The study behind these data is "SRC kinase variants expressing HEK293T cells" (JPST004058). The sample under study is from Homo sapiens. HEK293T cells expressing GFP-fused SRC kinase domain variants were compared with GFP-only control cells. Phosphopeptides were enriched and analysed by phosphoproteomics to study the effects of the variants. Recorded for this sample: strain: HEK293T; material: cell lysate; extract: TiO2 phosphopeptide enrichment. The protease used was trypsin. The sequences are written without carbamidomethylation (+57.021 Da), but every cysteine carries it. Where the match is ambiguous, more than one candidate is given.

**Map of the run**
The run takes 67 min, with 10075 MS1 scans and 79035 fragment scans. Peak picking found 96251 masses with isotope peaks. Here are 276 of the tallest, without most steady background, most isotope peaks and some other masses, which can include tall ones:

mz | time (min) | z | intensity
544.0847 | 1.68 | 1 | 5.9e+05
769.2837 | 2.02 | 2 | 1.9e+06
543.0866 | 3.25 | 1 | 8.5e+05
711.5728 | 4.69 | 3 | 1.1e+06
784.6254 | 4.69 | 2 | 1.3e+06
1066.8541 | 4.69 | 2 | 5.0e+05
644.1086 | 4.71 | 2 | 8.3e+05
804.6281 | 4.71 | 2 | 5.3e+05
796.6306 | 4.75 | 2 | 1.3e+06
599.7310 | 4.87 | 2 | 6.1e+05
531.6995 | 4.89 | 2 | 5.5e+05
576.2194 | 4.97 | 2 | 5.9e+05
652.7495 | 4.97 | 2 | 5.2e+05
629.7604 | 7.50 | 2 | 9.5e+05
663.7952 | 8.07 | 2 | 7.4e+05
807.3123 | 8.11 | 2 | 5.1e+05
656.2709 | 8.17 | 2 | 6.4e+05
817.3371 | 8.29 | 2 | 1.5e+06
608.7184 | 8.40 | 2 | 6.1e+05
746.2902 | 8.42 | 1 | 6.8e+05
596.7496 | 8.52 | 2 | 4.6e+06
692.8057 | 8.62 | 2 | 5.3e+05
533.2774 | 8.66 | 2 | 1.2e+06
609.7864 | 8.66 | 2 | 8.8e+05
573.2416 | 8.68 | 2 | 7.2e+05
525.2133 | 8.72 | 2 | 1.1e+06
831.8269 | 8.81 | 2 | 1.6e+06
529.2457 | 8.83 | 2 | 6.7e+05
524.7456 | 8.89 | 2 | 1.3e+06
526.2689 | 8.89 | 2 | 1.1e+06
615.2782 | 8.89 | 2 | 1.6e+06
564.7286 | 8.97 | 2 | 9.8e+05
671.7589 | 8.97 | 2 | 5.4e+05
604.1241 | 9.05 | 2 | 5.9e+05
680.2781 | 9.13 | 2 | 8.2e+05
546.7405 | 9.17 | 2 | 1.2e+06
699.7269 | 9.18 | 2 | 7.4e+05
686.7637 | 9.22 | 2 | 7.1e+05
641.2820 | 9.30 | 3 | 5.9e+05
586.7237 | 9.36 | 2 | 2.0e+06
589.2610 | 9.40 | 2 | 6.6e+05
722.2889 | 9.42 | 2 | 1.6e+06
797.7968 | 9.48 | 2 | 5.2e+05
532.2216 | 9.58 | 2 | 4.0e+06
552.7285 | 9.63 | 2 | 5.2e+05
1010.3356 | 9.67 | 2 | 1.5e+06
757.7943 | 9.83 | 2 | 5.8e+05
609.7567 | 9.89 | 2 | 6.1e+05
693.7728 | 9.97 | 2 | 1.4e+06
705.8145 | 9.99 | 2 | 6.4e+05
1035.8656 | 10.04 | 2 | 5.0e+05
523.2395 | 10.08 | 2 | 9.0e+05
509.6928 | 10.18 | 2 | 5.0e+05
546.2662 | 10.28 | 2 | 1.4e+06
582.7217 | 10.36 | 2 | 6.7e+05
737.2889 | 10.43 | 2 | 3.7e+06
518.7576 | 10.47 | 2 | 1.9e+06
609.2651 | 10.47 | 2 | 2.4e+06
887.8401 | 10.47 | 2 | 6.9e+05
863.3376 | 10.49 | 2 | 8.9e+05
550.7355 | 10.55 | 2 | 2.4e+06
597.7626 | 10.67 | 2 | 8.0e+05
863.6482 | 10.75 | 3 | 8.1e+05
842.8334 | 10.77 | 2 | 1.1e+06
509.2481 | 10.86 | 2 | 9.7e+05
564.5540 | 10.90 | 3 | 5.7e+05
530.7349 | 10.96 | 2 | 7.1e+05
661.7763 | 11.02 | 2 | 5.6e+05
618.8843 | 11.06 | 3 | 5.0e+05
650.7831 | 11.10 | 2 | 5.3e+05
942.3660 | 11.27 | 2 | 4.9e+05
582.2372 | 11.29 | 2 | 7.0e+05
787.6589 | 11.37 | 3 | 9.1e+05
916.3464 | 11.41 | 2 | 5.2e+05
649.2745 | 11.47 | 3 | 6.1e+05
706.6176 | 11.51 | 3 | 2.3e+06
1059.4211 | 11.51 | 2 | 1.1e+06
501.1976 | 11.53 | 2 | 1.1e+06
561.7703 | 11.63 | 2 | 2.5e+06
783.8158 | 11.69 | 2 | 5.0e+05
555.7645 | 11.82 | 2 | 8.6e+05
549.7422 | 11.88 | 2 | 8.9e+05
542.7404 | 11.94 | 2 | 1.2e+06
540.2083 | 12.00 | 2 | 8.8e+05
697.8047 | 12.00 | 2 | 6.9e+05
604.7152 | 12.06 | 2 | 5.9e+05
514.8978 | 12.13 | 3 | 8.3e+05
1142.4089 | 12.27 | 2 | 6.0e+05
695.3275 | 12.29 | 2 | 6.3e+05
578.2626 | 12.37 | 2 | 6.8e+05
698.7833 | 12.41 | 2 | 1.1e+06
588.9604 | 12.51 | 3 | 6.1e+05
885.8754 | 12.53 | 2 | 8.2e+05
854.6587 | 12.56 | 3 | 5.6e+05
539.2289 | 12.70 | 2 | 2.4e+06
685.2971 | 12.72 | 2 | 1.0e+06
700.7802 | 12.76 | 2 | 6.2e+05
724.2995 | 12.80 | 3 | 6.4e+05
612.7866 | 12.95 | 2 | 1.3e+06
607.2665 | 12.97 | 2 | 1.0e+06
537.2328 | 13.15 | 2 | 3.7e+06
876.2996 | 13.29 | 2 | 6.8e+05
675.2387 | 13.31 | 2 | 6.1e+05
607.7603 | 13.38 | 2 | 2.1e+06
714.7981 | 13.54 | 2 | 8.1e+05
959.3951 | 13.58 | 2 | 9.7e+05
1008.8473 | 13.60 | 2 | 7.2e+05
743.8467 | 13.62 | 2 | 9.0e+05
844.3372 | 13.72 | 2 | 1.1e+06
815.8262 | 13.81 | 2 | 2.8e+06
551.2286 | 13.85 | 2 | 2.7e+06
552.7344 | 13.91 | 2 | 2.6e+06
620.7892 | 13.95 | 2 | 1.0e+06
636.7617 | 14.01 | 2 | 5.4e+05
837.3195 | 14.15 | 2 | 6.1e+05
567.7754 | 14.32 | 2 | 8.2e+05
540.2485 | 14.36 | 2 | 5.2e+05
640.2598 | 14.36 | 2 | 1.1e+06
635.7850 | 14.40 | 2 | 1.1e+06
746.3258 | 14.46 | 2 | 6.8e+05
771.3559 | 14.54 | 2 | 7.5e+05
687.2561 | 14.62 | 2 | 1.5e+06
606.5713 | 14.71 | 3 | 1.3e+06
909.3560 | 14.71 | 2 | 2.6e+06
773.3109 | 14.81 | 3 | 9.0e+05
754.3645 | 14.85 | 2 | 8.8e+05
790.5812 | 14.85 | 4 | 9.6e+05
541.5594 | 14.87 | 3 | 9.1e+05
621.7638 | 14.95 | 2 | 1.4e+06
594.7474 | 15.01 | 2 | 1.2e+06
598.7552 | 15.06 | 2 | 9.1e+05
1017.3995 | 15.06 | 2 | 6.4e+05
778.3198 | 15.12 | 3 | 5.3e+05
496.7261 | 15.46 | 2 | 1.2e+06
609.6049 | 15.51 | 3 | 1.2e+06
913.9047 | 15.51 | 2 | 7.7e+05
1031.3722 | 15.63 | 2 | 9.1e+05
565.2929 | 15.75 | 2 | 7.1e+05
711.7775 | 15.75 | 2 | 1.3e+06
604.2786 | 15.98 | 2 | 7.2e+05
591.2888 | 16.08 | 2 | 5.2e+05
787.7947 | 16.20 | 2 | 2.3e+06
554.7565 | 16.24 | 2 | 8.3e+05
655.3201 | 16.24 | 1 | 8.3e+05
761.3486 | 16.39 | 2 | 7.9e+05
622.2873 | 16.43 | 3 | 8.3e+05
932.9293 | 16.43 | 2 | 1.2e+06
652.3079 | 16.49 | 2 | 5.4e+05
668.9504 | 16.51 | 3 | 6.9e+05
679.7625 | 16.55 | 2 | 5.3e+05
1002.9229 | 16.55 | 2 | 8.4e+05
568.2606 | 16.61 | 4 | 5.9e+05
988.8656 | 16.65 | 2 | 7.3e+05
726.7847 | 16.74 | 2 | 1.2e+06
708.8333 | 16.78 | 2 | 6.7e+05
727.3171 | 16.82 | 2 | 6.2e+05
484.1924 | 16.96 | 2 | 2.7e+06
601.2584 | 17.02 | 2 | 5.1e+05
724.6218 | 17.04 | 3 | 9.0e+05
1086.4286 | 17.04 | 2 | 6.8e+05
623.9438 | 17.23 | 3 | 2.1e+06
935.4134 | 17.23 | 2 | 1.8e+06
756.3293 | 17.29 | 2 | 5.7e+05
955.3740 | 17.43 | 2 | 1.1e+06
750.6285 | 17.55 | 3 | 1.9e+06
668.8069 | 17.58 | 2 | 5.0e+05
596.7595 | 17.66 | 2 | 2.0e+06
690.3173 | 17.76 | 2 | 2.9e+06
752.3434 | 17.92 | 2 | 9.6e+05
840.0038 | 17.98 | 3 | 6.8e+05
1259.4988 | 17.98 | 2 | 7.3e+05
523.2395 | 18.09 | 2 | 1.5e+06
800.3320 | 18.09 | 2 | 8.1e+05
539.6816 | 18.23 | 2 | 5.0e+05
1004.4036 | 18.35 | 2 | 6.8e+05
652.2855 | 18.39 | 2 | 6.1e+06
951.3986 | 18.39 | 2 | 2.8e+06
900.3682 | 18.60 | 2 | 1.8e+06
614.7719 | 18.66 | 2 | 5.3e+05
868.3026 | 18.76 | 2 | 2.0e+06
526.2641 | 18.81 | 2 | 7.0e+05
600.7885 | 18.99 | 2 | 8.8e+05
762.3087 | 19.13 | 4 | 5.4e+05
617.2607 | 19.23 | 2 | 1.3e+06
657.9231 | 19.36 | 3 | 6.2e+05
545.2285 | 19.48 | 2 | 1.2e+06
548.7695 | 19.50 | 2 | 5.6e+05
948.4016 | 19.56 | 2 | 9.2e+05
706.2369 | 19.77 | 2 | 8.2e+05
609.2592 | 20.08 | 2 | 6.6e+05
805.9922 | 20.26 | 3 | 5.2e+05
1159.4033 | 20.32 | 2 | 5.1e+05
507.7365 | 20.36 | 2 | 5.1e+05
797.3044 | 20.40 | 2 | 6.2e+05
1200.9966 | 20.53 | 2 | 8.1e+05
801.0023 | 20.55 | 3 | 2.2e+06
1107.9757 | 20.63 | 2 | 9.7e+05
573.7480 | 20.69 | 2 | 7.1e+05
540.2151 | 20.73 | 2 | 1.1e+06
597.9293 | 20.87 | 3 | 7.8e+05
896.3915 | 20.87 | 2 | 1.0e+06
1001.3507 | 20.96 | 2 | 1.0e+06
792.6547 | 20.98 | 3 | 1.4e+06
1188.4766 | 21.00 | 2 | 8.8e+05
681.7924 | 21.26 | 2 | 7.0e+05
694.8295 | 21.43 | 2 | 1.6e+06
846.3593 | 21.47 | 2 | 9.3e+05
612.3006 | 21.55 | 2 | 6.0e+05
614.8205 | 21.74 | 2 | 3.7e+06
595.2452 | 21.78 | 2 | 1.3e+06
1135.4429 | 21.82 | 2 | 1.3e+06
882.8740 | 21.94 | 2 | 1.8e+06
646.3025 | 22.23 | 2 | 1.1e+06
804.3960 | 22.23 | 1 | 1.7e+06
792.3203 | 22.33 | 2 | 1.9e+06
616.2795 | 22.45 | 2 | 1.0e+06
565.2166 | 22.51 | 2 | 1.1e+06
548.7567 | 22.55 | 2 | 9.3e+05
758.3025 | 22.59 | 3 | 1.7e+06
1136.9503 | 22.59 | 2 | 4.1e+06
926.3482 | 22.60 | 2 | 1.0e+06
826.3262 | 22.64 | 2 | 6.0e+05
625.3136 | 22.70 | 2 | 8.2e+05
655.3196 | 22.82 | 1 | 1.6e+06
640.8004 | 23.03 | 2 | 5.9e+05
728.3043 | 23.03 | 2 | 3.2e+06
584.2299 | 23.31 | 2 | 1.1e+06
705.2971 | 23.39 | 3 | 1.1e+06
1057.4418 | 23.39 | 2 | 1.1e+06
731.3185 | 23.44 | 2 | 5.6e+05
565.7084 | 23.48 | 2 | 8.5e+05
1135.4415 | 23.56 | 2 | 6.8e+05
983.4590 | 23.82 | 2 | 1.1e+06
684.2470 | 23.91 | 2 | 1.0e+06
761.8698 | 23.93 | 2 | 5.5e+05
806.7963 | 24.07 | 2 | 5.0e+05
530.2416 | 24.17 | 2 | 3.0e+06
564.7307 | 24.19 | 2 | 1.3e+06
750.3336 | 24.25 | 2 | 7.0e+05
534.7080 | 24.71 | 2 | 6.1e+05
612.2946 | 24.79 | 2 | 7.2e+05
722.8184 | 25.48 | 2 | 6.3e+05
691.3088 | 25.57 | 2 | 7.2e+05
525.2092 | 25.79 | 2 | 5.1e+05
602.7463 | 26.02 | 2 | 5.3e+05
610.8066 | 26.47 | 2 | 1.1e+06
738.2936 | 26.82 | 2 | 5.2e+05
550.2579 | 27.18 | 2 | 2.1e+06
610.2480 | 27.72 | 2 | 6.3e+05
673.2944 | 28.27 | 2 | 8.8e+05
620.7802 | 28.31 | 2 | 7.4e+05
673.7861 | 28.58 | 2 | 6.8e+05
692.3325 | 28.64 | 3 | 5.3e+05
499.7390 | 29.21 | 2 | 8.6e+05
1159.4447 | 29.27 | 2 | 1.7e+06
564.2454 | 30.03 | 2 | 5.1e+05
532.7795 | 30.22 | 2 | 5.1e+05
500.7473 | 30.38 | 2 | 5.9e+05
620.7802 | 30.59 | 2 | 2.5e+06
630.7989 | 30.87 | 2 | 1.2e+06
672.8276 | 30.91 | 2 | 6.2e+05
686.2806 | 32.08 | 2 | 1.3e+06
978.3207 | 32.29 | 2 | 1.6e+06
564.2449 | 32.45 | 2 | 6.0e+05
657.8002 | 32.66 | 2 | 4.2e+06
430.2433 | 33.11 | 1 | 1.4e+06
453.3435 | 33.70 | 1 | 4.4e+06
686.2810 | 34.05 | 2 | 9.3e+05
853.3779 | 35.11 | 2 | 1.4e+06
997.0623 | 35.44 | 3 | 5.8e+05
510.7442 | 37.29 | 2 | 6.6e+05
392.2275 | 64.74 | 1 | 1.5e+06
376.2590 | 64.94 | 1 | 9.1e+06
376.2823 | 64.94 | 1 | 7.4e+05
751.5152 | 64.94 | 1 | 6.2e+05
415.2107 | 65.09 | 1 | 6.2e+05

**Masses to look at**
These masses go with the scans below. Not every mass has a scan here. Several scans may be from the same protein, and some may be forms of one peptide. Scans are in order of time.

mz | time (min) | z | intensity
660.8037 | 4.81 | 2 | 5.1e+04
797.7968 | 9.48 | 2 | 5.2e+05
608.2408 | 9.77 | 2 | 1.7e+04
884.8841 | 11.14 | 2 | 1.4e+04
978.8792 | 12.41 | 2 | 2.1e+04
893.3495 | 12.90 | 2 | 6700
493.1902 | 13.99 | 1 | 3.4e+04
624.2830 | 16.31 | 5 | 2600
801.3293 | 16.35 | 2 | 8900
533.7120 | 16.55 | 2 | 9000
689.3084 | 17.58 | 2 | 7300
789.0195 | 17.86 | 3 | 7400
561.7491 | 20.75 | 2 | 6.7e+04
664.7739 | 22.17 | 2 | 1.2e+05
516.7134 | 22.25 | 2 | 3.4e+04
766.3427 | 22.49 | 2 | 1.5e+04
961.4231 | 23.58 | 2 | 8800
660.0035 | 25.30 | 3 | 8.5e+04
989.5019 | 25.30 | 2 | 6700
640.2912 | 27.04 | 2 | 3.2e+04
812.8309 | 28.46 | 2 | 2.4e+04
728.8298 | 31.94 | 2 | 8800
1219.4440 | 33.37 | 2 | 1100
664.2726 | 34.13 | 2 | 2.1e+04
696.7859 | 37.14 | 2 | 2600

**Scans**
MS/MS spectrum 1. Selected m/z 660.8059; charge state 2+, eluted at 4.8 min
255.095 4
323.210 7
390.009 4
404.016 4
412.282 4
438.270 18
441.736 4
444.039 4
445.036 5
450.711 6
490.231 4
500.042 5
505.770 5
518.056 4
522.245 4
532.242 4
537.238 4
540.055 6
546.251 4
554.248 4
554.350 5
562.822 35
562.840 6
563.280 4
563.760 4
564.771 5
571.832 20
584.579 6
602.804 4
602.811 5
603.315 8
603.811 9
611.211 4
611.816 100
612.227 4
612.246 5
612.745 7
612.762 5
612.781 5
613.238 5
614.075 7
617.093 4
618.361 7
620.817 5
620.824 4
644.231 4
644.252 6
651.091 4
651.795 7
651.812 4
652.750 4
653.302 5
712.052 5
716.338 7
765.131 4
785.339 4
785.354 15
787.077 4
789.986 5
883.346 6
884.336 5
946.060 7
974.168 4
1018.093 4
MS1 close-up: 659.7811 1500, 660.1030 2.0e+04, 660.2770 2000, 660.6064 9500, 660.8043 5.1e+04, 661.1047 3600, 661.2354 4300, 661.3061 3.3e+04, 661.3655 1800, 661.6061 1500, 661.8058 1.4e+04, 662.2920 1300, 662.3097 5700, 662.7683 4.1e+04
Sequence: RRVS[Phospho]HS[Phospho]PPPK
Match confidence: fairly confident
Alternative assignments: none close
Peak assignments:
611.816 → precursor-H3PO4^2
438.270 → y4
785.354 → b6-H3PO4
651.795 → precursor-H2O^2
323.210 → y3-H2O
716.338 → b5
618.361 → b5-H3PO4
883.346 → b6
412.282 → b3
490.231 → b8-H3PO4^2

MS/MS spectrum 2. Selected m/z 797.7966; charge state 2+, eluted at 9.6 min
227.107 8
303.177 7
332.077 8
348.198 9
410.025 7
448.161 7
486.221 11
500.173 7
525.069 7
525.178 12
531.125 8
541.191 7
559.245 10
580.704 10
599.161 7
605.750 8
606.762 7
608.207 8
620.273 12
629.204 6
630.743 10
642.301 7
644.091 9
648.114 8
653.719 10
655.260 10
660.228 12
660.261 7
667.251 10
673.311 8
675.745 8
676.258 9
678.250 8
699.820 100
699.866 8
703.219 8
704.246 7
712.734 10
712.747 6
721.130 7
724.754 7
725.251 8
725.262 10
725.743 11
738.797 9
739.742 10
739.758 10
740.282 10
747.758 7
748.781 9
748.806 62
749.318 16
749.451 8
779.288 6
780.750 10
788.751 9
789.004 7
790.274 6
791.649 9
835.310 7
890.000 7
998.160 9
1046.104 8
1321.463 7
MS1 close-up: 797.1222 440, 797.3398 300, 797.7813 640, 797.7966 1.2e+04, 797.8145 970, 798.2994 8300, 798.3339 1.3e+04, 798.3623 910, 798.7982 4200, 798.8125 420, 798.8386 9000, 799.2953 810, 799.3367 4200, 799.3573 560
Sequence: SDGGSHHS[Phospho]EAEGSEK with an M+1 precursor
Match confidence: doubtful
Alternative assignments: S[Phospho]DGGSHHSEAEGSEK with an M+1 precursor [doubtful]
Peak assignments for the leading candidate:
749.318 → y7
678.250 → b7
660.261 → b7-H2O
541.191 → b6

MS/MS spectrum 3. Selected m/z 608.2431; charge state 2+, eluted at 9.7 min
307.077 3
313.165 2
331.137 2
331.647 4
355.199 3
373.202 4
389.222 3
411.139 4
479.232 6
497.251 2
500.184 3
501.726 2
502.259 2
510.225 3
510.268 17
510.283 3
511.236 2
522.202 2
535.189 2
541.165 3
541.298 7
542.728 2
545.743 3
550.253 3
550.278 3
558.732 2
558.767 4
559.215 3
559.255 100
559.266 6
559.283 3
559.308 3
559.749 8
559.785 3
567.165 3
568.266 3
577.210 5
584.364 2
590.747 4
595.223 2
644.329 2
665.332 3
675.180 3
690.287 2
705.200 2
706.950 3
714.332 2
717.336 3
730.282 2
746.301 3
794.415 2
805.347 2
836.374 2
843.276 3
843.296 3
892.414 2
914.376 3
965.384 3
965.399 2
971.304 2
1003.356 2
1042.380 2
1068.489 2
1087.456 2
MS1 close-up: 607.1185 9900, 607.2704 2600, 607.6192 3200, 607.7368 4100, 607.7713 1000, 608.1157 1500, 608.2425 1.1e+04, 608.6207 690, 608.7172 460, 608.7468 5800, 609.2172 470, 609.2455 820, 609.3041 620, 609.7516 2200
Sequence: S[Phospho]RSPS[Phospho]PAPEK
Match confidence: tentative
Alternative assignments: SRS[Phospho]PS[Phospho]PAPEK [tentative]
Peak assignments for the leading candidate:
559.255 → precursor-H3PO4^2
541.298 → y5
577.210 → b5-H3PO4
373.202 → y3
411.139 → b3
675.180 → b5
843.276 → b7
307.077 → b2-NH3
355.199 → y3-H2O
535.189 → b9^2
313.165 → b3-H3PO4
690.287 → y6-H2O
805.347 → y7

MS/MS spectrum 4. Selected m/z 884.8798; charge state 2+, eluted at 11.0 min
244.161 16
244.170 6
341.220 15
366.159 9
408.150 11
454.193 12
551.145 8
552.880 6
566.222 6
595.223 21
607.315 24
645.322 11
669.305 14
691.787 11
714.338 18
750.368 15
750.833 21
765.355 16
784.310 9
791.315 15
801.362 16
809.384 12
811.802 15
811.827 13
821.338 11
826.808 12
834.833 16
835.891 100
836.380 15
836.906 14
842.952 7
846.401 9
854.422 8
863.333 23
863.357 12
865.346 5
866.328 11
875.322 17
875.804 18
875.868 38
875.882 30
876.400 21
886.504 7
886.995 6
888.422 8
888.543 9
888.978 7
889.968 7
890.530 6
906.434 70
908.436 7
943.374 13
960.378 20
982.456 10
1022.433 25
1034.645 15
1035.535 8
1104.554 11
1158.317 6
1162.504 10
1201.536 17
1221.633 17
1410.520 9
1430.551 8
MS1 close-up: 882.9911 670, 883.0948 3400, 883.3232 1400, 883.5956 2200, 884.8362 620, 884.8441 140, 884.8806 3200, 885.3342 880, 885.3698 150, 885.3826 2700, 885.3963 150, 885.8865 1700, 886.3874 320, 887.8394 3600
Sequence: PGDGGS[Phospho]PSKPSDHEPPK
Match confidence: tentative
Alternative assignments: PGDGGSPS[Phospho]KPSDHEPPK [tentative]
Peak assignments for the leading candidate:
835.891 → precursor-H3PO4^2
906.434 → y8
875.868 → precursor-H2O^2
607.315 → y5
863.333 → b9
960.378 → b10
1201.536 → b13-H3PO4
765.355 → b9-H3PO4
341.220 → y3
943.374 → b10-NH3
811.827 → b16^2
809.384 → y7
1104.554 → y10-NH3
1410.520 → b14-H2O
551.145 → b6
888.422 → y8-H2O
566.222 → int(PSDHE)
244.170 → y2

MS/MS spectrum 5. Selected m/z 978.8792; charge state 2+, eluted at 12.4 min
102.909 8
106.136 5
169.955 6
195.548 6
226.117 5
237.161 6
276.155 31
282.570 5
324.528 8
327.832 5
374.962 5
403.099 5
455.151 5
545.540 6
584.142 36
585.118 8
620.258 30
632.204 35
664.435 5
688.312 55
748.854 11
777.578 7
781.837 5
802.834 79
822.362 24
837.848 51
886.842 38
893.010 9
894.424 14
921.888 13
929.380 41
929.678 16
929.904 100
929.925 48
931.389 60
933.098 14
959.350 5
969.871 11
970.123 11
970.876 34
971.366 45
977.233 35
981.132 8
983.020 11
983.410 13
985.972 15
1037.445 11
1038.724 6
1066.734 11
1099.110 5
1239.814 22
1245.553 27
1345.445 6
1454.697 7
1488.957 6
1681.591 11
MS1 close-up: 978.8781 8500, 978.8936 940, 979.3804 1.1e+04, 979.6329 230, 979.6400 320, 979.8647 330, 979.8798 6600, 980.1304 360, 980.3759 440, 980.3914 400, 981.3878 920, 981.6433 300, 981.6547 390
Sequence: ANS[Phospho]DDERPVASDNDDEK
Match confidence: fairly confident
Alternative assignments: none close
Peak assignments:
802.834 → y14^2
276.155 → y2
620.258 → y5
1245.553 → y11
1681.591 → b15
969.871 → precursor-H2O^2
1037.445 → b10-H3PO4

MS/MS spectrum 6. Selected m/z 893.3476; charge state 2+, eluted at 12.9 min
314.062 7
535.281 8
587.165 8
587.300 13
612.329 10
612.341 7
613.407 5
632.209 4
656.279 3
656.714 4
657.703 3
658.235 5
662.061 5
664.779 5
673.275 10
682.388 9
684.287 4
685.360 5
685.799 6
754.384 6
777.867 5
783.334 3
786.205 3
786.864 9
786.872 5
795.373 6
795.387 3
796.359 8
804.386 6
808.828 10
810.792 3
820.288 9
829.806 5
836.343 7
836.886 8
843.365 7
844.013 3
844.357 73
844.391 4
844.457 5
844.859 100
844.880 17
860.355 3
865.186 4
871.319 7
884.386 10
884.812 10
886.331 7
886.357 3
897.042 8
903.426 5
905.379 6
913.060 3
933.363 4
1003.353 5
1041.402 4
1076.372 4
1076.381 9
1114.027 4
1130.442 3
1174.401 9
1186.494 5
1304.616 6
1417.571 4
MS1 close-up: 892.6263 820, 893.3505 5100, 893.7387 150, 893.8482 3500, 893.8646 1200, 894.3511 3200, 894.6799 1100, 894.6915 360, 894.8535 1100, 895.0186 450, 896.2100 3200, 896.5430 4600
Sequence: VS[Phospho]SSRSVS[Phospho]GS[Phospho]PEPAAK
Match confidence: doubtful
Alternative assignments: VSSS[Phospho]RSVS[Phospho]GS[Phospho]PEPAAK [doubtful]; VSS[Phospho]SRSVS[Phospho]GS[Phospho]PEPAAK [doubtful]
Peak assignments for the leading candidate:
844.859 → precursor-H3PO4^2+i
844.357 → precursor-H3PO4^2
612.329 → y6
673.275 → y12^2
1076.381 → b10-H3PO4
820.288 → b15^2
836.343 → y8
905.379 → y9-H3PO4
685.360 → b7-H3PO4
1003.353 → y9
783.334 → b7

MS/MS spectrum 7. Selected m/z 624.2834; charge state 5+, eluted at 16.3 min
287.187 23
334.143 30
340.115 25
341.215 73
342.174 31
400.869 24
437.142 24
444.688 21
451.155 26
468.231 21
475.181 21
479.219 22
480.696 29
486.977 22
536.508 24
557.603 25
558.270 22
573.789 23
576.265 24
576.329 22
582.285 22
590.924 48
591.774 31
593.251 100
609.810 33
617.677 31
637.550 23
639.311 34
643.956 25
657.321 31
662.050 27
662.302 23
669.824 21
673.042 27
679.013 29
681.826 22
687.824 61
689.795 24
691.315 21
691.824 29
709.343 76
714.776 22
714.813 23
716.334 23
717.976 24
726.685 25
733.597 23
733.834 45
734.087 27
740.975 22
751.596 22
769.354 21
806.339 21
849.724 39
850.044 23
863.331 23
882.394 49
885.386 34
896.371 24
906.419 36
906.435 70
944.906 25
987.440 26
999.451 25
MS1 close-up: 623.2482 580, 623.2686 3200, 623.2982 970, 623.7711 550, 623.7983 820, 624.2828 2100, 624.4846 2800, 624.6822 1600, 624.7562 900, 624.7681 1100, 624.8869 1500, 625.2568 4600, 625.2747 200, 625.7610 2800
Sequence: DAASKPSGEGSFS[Phospho]KPGDGGSPSKPSDHEPPK
Match confidence: tentative
Alternative assignments: DAASKPSGEGSFSKPGDGGS[Phospho]PSKPSDHEPPK [doubtful]
Peak assignments for the leading candidate:
341.215 → y3
906.435 → y8
882.394 → y26^3
639.311 → b7-H2O
609.810 → y11^2
657.321 → b7
987.440 → b11
850.044 → y25^3
681.826 → y13^2

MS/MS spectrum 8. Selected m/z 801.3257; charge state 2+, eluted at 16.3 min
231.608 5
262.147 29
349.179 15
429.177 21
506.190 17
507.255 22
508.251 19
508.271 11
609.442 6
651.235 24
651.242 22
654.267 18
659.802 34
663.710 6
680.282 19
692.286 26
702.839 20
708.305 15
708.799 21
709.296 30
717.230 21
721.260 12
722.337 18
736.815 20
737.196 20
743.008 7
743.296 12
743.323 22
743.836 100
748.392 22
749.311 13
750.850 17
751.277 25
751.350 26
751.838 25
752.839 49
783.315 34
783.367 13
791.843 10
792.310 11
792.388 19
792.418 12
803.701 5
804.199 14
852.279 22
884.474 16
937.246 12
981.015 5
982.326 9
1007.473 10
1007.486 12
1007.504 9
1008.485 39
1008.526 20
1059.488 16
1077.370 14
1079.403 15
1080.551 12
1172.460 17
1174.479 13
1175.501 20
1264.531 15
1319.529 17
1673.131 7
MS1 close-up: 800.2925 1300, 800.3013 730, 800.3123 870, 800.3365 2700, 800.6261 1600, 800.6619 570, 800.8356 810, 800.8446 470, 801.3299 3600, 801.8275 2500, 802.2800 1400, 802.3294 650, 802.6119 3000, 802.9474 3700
Sequence: EGPSGS[Phospho]GDSQLSASSR
Match confidence: fairly confident
Alternative assignments: EGPSGSGDS[Phospho]QLSASSR [doubtful]; EGPS[Phospho]GSGDSQLSASSR [doubtful]
Peak assignments for the leading candidate:
262.147 → y2
651.242 → y13-NH3^2
748.392 → y7
507.255 → y5
736.815 → y15^2
708.305 → y14^2
349.179 → y3
1077.370 → b11-H2O
1174.479 → y11
792.310 → precursor-H2O^2
1007.473 → y10
982.326 → b10

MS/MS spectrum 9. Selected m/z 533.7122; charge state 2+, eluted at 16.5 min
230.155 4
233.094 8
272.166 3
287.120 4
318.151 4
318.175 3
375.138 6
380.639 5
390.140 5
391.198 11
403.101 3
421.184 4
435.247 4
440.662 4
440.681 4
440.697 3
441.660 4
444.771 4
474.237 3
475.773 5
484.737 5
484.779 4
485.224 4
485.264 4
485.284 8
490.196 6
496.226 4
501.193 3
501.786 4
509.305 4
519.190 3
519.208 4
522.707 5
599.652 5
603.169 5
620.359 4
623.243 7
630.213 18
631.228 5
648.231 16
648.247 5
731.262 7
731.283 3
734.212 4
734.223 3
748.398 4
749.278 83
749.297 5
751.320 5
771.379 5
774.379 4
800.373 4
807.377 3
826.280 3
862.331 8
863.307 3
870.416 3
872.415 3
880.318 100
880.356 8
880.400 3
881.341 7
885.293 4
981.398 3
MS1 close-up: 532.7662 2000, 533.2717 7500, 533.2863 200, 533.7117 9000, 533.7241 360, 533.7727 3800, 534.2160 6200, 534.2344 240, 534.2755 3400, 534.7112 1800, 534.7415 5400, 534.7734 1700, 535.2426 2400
Sequence: SVMTEEY[Phospho]K
Match confidence: confident
Alternative assignments: none close
Peak assignments:
880.318 → y6
749.278 → y5
630.213 → y4-H2O
648.231 → y4
731.262 → y5-H2O
490.196 → y7^2
375.138 → y5^2
603.169 → int(TEEY[Phospho])
390.140 → y2
318.151 → b3
440.662 → y6^2
519.190 → y3

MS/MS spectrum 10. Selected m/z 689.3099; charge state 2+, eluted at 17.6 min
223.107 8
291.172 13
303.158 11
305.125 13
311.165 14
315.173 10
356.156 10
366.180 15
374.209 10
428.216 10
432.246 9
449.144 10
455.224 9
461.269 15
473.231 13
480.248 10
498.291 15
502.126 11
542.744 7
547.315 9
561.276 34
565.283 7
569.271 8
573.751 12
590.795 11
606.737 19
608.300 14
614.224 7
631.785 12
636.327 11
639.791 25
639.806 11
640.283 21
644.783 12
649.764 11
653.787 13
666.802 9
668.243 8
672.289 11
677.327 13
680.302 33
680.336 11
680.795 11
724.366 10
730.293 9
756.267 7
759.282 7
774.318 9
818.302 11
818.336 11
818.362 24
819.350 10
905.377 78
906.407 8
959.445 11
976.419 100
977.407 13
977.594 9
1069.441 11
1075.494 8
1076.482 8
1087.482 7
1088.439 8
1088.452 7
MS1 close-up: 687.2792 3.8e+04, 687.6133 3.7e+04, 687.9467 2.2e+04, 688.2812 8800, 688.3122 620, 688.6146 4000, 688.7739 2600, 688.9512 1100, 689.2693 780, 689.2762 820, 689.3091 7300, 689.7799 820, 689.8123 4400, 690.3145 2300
Sequence: ASGSVASNY[Phospho]GISGK
Match confidence: confident
Alternative assignments: none close
Peak assignments:
976.419 → y9
905.377 → y8
680.302 → precursor-H2O^2
461.269 → y5
291.172 → y3
653.787 → y13^2
473.231 → b6
644.783 → y13-H2O^2
680.795 → precursor-NH3^2
818.336 → y7
1069.441 → b11-H2O
455.224 → b6-H2O
1075.494 → y10

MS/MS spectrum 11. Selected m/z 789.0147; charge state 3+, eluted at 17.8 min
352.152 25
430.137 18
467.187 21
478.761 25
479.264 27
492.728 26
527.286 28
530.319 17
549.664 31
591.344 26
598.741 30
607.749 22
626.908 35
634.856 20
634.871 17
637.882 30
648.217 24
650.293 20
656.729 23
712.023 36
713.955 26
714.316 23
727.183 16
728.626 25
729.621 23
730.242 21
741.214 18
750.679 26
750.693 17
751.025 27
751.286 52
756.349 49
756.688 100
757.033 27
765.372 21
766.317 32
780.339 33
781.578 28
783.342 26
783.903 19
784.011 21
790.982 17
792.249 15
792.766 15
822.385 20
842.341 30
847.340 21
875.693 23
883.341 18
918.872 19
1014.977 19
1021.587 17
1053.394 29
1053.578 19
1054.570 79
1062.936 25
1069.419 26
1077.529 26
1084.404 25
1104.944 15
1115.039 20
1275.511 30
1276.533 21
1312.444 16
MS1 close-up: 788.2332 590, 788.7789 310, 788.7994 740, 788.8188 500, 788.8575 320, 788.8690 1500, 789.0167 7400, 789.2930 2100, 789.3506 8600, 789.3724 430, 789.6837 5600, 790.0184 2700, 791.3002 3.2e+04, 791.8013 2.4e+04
Sequence: HTSCS[Phospho]SAGNDSKPVQEAPSVAR
Match confidence: doubtful
Alternative assignments: HTSCSS[Phospho]AGNDSKPVQEAPSVAR [doubtful]; HTS[Phospho]CSSAGNDSKPVQEAPSVAR [doubtful]; HT[Phospho]SCSSAGNDSKPVQEAPSVAR [doubtful]
Peak assignments for the leading candidate:
756.688 → precursor-H3PO4^3+i
756.349 → precursor-H3PO4^3
527.286 → y10^2
479.264 → y9^2+i
591.344 → y11^2
783.342 → precursor-NH3^3
478.761 → y9^2
648.217 → b12-NH3^2
656.729 → b12^2
607.749 → b12-H3PO4^2
634.856 → y12^2
918.872 → b17^2
1014.977 → y20-H3PO4^2
1053.578 → y10
883.341 → b16^2
1312.444 → b12

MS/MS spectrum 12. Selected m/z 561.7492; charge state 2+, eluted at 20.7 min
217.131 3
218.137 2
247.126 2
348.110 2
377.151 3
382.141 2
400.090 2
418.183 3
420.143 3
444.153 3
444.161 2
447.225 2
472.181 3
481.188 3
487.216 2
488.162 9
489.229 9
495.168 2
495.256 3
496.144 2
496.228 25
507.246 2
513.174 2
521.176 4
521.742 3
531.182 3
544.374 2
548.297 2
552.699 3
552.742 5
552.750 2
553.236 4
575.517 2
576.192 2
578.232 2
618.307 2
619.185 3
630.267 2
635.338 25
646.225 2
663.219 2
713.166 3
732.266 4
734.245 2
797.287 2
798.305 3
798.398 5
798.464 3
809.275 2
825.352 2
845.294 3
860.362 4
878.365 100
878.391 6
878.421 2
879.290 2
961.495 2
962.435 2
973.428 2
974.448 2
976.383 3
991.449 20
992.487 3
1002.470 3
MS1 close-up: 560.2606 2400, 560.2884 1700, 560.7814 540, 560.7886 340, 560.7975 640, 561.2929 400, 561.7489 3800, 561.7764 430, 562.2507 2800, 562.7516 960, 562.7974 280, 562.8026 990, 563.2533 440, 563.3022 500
Sequence: MIY[Phospho]SSSNLK
Match confidence: confident
Alternative assignments: none close
Peak assignments:
878.365 → y7
635.338 → y6
496.228 → y8^2
991.449 → y8
488.162 → b3
552.742 → precursor-H2O^2
860.362 → y7-H2O
553.236 → precursor-NH3^2
444.153 → int(IY[Phospho]S)
845.294 → b7-H2O
531.182 → int(IY[Phospho]SS)
976.383 → b8
973.428 → y8-H2O
618.307 → y6-NH3
548.297 → y5

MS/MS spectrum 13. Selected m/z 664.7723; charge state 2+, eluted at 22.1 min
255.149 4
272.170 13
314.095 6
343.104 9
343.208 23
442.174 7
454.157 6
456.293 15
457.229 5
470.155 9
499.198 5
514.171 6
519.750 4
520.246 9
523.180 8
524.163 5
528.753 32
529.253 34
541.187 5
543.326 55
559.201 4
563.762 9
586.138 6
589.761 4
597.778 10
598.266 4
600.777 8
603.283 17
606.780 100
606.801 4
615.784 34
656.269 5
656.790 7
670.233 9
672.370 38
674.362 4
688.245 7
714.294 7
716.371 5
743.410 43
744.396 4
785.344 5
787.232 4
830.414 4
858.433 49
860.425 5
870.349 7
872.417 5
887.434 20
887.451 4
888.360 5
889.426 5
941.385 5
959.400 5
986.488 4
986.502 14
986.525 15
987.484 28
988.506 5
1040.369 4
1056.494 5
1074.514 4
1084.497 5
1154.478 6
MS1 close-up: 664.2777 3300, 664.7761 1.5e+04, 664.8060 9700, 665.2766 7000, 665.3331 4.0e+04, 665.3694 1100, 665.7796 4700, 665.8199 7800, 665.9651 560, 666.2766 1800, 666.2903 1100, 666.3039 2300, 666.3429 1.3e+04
Sequence: SSS[Phospho]EDAESLAPR
Match confidence: leaning
Alternative assignments: S[Phospho]SSEDAESLAPR [doubtful]; SS[Phospho]SEDAESLAPR [doubtful]
Peak assignments for the leading candidate:
543.326 → y5
858.433 → y8
743.410 → y7
672.370 → y6
529.253 → y10-H3PO4^2+i
615.784 → precursor-H3PO4^2
528.753 → y10-H3PO4^2
987.484 → y9
343.208 → y3
456.293 → y4
272.170 → y2
688.245 → b7-H3PO4
586.138 → b5
1154.478 → y10
1056.494 → y10-H3PO4
656.269 → precursor-NH3^2
959.400 → b10-H3PO4
888.360 → b9-H3PO4
255.149 → y2-NH3
559.201 → b6-H3PO4

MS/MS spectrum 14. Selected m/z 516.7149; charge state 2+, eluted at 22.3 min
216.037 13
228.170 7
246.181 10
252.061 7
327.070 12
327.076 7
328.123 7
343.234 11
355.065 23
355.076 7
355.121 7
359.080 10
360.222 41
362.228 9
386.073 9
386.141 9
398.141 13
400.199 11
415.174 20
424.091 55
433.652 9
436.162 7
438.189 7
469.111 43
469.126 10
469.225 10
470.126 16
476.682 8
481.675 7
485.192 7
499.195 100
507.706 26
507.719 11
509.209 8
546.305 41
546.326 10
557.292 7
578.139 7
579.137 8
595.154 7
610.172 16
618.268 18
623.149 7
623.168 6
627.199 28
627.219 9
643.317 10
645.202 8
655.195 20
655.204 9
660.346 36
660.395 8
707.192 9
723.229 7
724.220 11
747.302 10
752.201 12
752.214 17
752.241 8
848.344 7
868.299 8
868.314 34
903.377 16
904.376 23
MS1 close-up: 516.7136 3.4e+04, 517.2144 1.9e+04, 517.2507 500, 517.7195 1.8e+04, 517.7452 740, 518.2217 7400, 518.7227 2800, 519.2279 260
Sequence: EY[Phospho]NWNVK
Match confidence: confident
Alternative assignments: none close
Peak assignments:
469.111 → b3-H2O
360.222 → y3
546.305 → y4
660.346 → y5
507.706 → precursor-H2O^2
355.065 → b2-H2O
415.174 → int(NWN)
655.195 → b4-H2O
903.377 → y6
400.199 → int(WNV)
246.181 → y2
643.317 → y5-NH3
868.299 → b6-H2O
228.170 → y2-H2O

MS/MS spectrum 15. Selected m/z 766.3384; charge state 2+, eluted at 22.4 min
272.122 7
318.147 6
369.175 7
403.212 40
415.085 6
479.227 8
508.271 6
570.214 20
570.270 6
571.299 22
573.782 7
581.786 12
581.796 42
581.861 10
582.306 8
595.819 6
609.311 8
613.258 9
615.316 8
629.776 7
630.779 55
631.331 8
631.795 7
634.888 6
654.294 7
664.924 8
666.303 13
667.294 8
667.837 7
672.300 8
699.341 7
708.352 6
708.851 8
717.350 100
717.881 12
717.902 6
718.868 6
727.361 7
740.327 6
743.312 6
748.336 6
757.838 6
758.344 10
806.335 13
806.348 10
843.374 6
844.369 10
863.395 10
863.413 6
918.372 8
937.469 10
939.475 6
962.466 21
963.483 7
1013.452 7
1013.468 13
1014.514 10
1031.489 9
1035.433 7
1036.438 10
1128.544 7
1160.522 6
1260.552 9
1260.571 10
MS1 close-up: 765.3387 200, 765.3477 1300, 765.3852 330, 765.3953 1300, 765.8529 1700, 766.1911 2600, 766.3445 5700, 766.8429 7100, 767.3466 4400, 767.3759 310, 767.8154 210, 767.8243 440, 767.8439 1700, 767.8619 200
Sequence: no peptide assigned

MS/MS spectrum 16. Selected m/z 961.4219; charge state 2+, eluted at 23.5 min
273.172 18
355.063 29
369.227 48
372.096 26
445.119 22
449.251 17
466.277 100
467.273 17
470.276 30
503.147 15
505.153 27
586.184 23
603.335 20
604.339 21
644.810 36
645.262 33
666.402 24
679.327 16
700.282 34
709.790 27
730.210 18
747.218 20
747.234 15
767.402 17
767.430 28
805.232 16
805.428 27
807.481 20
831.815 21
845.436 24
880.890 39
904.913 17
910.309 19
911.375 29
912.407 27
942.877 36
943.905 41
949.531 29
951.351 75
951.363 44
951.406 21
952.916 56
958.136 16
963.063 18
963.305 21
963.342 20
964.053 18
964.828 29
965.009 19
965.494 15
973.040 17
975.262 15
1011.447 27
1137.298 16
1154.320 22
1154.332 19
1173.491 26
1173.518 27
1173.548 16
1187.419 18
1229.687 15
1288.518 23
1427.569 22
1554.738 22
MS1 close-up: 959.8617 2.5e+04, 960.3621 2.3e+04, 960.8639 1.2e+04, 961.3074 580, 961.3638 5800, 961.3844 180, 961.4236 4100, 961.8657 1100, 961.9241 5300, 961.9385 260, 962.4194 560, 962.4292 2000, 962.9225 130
Sequence: YQY[Phospho]GGLNS[Phospho]GRPVTPPR
Match confidence: doubtful
Alternative assignments: Y[Phospho]QY[Phospho]GGLNSGRPVTPPR [doubtful]; Y[Phospho]QYGGLNS[Phospho]GRPVTPPR [doubtful]
Peak assignments for the leading candidate:
952.916 → precursor-NH3^2
369.227 → y3
470.276 → y4
666.402 → y6

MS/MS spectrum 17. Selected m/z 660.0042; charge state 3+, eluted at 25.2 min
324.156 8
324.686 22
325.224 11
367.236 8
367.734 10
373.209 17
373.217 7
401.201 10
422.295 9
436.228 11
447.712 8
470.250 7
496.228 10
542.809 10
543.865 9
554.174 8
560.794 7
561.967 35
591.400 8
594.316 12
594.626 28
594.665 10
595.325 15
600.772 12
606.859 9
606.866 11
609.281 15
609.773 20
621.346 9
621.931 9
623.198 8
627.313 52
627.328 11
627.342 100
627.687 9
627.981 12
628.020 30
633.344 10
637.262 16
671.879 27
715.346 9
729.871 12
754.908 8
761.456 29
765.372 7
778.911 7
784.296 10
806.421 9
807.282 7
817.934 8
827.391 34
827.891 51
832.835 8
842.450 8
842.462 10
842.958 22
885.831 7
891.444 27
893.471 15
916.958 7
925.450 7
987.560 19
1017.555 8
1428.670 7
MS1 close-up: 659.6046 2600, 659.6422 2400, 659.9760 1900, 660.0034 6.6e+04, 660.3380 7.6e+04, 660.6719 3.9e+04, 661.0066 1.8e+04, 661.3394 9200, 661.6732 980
Sequence: VPKPEPIPEPKEPS[Phospho]PEK
Match confidence: confident
Alternative assignments: none close
Peak assignments:
627.342 → precursor-H3PO4^3
827.891 → y14^2+i
827.391 → y14^2
761.456 → b7
891.444 → y15^2
324.686 → b6^2
987.560 → b9
373.209 → y3
637.262 → y5
893.471 → y8-H3PO4
609.281 → y10^2
600.772 → y10-NH3^2
729.871 → y13-H3PO4^2
325.224 → b3
496.228 → y8^2
542.809 → b10^2
606.859 → b11^2
324.156 → int(PEP)
842.450 → y15-H3PO4^2

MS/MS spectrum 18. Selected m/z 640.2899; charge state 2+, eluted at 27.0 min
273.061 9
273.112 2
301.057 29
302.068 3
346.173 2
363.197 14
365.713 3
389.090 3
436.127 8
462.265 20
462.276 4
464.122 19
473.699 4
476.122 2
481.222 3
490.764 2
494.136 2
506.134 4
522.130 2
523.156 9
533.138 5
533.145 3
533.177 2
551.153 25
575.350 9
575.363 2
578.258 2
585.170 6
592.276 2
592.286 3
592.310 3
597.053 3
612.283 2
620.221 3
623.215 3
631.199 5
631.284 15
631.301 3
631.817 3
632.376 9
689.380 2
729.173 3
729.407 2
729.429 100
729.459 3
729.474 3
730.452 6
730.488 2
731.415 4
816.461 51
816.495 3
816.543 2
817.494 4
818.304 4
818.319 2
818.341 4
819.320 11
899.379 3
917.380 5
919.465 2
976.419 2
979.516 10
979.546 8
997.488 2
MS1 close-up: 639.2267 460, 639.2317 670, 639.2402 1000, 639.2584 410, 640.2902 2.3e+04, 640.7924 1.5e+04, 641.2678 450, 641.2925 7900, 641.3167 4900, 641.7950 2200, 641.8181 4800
Sequence: GY[Phospho]YSPGIVSTR
Match confidence: confident
Alternative assignments: none close
Peak assignments:
729.429 → y7
816.461 → y8
301.057 → b2
551.153 → b4
462.265 → y4
464.122 → b3
631.284 → precursor-H2O^2
363.197 → y3
979.516 → y9
523.156 → a4
273.061 → a2
575.350 → y5
632.376 → y6
436.127 → a3
917.380 → b8
533.145 → b4-H2O
899.379 → b8-H2O
346.173 → y3-NH3
818.319 → b7

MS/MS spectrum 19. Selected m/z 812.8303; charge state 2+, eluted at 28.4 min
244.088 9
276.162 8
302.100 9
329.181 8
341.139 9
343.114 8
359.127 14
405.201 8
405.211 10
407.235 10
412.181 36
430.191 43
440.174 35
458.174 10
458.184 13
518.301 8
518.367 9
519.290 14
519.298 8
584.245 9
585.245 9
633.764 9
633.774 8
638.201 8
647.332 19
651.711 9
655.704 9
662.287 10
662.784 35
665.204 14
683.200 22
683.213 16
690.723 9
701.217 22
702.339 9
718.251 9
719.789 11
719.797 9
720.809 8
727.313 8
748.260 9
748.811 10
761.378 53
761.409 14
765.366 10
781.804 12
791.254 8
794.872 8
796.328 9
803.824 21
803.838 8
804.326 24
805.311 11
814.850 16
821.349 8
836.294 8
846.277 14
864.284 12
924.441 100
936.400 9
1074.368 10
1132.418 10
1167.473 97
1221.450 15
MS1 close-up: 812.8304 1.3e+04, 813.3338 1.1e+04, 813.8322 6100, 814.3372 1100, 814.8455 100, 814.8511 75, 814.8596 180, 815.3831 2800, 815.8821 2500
Sequence: EGDGVY[Phospho]YNELETR
Match confidence: confident
Alternative assignments: none close
Peak assignments:
924.441 → y7
1167.473 → y8
761.378 → y6
430.191 → a5
440.174 → b5-H2O
804.326 → precursor-NH3^2
701.217 → b6
803.824 → precursor-H2O^2
647.332 → y5
683.213 → b6-H2O
359.127 → b4
846.277 → b7-H2O
458.184 → b5
864.284 → b7
662.287 → y10^2
405.211 → y3
584.245 → y8^2
719.797 → y11^2
302.100 → b3
633.774 → y9^2
518.301 → y4
276.162 → y2

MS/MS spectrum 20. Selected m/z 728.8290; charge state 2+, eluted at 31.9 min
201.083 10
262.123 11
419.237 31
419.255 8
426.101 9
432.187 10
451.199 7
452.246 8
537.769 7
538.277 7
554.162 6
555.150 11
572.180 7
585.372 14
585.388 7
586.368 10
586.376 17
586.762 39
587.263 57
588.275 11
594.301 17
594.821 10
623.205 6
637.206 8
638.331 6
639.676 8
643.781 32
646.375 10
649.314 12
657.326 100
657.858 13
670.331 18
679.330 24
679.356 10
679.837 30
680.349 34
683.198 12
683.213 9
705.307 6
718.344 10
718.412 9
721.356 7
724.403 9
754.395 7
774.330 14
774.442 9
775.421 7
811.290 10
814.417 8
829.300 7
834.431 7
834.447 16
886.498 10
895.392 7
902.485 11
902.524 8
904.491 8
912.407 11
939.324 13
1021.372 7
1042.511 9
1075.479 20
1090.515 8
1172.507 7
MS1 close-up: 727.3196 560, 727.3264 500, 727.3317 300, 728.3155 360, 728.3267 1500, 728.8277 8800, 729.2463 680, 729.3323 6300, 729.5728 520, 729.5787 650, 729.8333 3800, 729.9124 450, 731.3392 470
Sequence: TS[Phospho]PQELSEELSR with an M+1 precursor
Match confidence: doubtful
Alternative assignments: none close
Peak assignments:
679.837 → precursor-H3PO4^2+i
679.330 → precursor-H3PO4^2
594.301 → y10^2
623.205 → b5

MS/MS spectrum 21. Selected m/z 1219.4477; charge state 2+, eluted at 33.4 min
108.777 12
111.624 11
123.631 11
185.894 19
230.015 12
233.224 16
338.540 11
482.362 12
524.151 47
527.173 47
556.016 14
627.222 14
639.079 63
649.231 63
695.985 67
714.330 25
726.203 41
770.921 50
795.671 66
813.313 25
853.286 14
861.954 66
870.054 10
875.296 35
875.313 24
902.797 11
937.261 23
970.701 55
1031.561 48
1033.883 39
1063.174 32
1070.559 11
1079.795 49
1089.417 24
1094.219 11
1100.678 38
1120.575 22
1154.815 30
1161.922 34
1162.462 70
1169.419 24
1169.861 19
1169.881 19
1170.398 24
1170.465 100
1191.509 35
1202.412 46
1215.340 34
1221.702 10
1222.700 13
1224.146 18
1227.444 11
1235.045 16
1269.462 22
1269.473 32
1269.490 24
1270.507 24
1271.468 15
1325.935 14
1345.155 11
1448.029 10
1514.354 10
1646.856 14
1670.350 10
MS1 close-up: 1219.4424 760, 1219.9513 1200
Sequence: EDQEGSGGDYMPMNNWGS[Phospho]GNGR
Match confidence: tentative
Alternative assignments: none close
Peak assignments:
1170.465 → precursor-H3PO4^2
875.296 → b9
813.313 → y7
1169.419 → b11
1269.490 → y11
627.222 → y6

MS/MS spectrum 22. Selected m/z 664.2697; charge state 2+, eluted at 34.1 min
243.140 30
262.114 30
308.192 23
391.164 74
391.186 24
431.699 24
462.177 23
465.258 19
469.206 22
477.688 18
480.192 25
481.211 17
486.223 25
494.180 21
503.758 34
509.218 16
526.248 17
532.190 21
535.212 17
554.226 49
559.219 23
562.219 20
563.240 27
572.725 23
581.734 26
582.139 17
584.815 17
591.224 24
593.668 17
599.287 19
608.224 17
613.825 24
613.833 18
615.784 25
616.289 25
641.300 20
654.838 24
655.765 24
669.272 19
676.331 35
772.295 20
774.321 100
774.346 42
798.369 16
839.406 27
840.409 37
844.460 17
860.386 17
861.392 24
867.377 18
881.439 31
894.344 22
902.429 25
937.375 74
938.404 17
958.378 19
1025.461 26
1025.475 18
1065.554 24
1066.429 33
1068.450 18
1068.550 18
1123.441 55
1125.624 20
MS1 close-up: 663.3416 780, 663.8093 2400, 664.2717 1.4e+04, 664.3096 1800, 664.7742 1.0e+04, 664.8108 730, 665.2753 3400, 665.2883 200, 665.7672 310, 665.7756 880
Sequence: GFGEYSRS[Phospho]PTF
Match confidence: fairly confident
Alternative assignments: GFGEYSRSPT[Phospho]F [doubtful]
Peak assignments for the leading candidate:
774.321 → y6
937.375 → y7
391.164 → b4
1123.441 → y9
554.226 → b5
676.331 → y6-H3PO4
1066.429 → y8
262.114 → b3
839.406 → y7-H3PO4
581.734 → b10^2
655.765 → precursor-NH3^2
572.725 → b10-H2O^2
562.219 → y9^2
669.272 → y5-H2O
1025.475 → y9-H3PO4

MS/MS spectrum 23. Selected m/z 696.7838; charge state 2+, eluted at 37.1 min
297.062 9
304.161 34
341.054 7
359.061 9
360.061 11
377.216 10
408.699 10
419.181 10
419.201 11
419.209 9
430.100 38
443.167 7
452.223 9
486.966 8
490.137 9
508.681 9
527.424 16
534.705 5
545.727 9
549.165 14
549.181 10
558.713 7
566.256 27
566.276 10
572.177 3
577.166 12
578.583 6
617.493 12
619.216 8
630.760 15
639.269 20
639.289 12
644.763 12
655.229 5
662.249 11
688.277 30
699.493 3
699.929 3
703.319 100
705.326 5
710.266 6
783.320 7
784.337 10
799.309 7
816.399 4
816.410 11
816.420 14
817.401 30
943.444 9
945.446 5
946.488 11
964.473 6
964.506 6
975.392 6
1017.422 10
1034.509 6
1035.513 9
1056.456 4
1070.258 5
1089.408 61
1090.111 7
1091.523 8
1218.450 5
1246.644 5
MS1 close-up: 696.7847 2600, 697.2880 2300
Sequence: DY[Phospho]AFIHFDER
Match confidence: confident
Alternative assignments: none close
Peak assignments:
703.319 → y5
1089.408 → b8
430.100 → b3
304.161 → y2
688.277 → precursor-NH3^2
566.256 → y4
639.269 → y9^2
630.760 → y9-NH3^2
577.166 → b4
408.699 → y6^2
419.181 → y3
359.061 → b2
341.054 → b2-H2O
1034.509 → y8
1218.450 → b9
945.446 → y7-H2O
816.399 → y6

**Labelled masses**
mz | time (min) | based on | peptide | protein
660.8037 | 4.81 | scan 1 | RRVS[Phospho]HS[Phospho]PPPK | SRRM1
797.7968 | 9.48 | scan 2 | SDGGSHHS[Phospho]EAEGSEK with an M+1 precursor (only a guess) | LEO1, if the peptide is right
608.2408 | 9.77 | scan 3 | S[Phospho]RSPS[Phospho]PAPEK (site uncertain) | SRRM1
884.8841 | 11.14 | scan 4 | PGDGGS[Phospho]PSKPSDHEPPK (site uncertain) | IRS4
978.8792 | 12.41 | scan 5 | ANS[Phospho]DDERPVASDNDDEK | LEO1
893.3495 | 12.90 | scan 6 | VS[Phospho]SSRSVS[Phospho]GS[Phospho]PEPAAK (only a guess) | SRRM1, if the peptide is right
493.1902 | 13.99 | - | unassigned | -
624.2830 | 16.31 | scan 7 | DAASKPSGEGSFS[Phospho]KPGDGGSPSKPSDHEPPK (only a guess) | IRS4, if the peptide is right
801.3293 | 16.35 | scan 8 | EGPSGS[Phospho]GDSQLSASSR (site uncertain) | GTF3C1
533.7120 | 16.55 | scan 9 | SVMTEEY[Phospho]K | FUBP1
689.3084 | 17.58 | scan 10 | ASGSVASNY[Phospho]GISGK | ZFHX4
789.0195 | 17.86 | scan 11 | HTSCS[Phospho]SAGNDSKPVQEAPSVAR (site uncertain) | STIM2
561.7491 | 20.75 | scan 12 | MIY[Phospho]SSSNLK | RBM27
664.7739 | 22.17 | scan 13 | SSS[Phospho]EDAESLAPR (site uncertain) | LARP7
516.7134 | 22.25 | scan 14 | EY[Phospho]NWNVK | PAF1
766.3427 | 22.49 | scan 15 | unassigned | -
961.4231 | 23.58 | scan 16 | YQY[Phospho]GGLNS[Phospho]GRPVTPPR (only a guess) | PPP1CB, if the peptide is right
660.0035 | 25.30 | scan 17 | VPKPEPIPEPKEPS[Phospho]PEK | SRRM1
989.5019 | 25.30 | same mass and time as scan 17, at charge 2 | VPKPEPIPEPKEPS[Phospho]PEK | SRRM1
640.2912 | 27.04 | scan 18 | GY[Phospho]YSPGIVSTR | GTF3C1
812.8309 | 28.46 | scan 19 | EGDGVY[Phospho]YNELETR | PAF1
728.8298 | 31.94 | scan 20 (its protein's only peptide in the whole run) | TS[Phospho]PQELSEELSR with an M+1 precursor (only a guess) | NEDD4L, if the peptide is right (rests on one peptide)
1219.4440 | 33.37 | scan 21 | EDQEGSGGDYMPMNNWGS[Phospho]GNGR (uncertain) | IRS4, if the peptide is right
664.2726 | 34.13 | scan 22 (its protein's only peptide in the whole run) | GFGEYSRS[Phospho]PTF (site uncertain) | ABRAXAS1 (rests on one peptide)
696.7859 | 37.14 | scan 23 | DY[Phospho]AFIHFDER | SYNCRIP

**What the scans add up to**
- Scans 1, 3 and 17: 3 peptides of Serine/arginine repetitive matrix protein 1 (SRRM1, Q8IYB3). These scans cover residues 207-216, 247-263 and 633-642 of its 904 residues. Scan 6 may belong here too.
- Scans 8 and 18: 2 peptides of General transcription factor 3C polypeptide 1 (GTF3C1, Q12789). These scans cover residues 743-758 and 1650-1660 of its 2109 residues.
- Scans 14 and 19: 2 peptides of RNA polymerase II-associated factor 1 homolog (PAF1, Q8N7H5). These scans cover residues 294-300 and 317-329 of its 531 residues.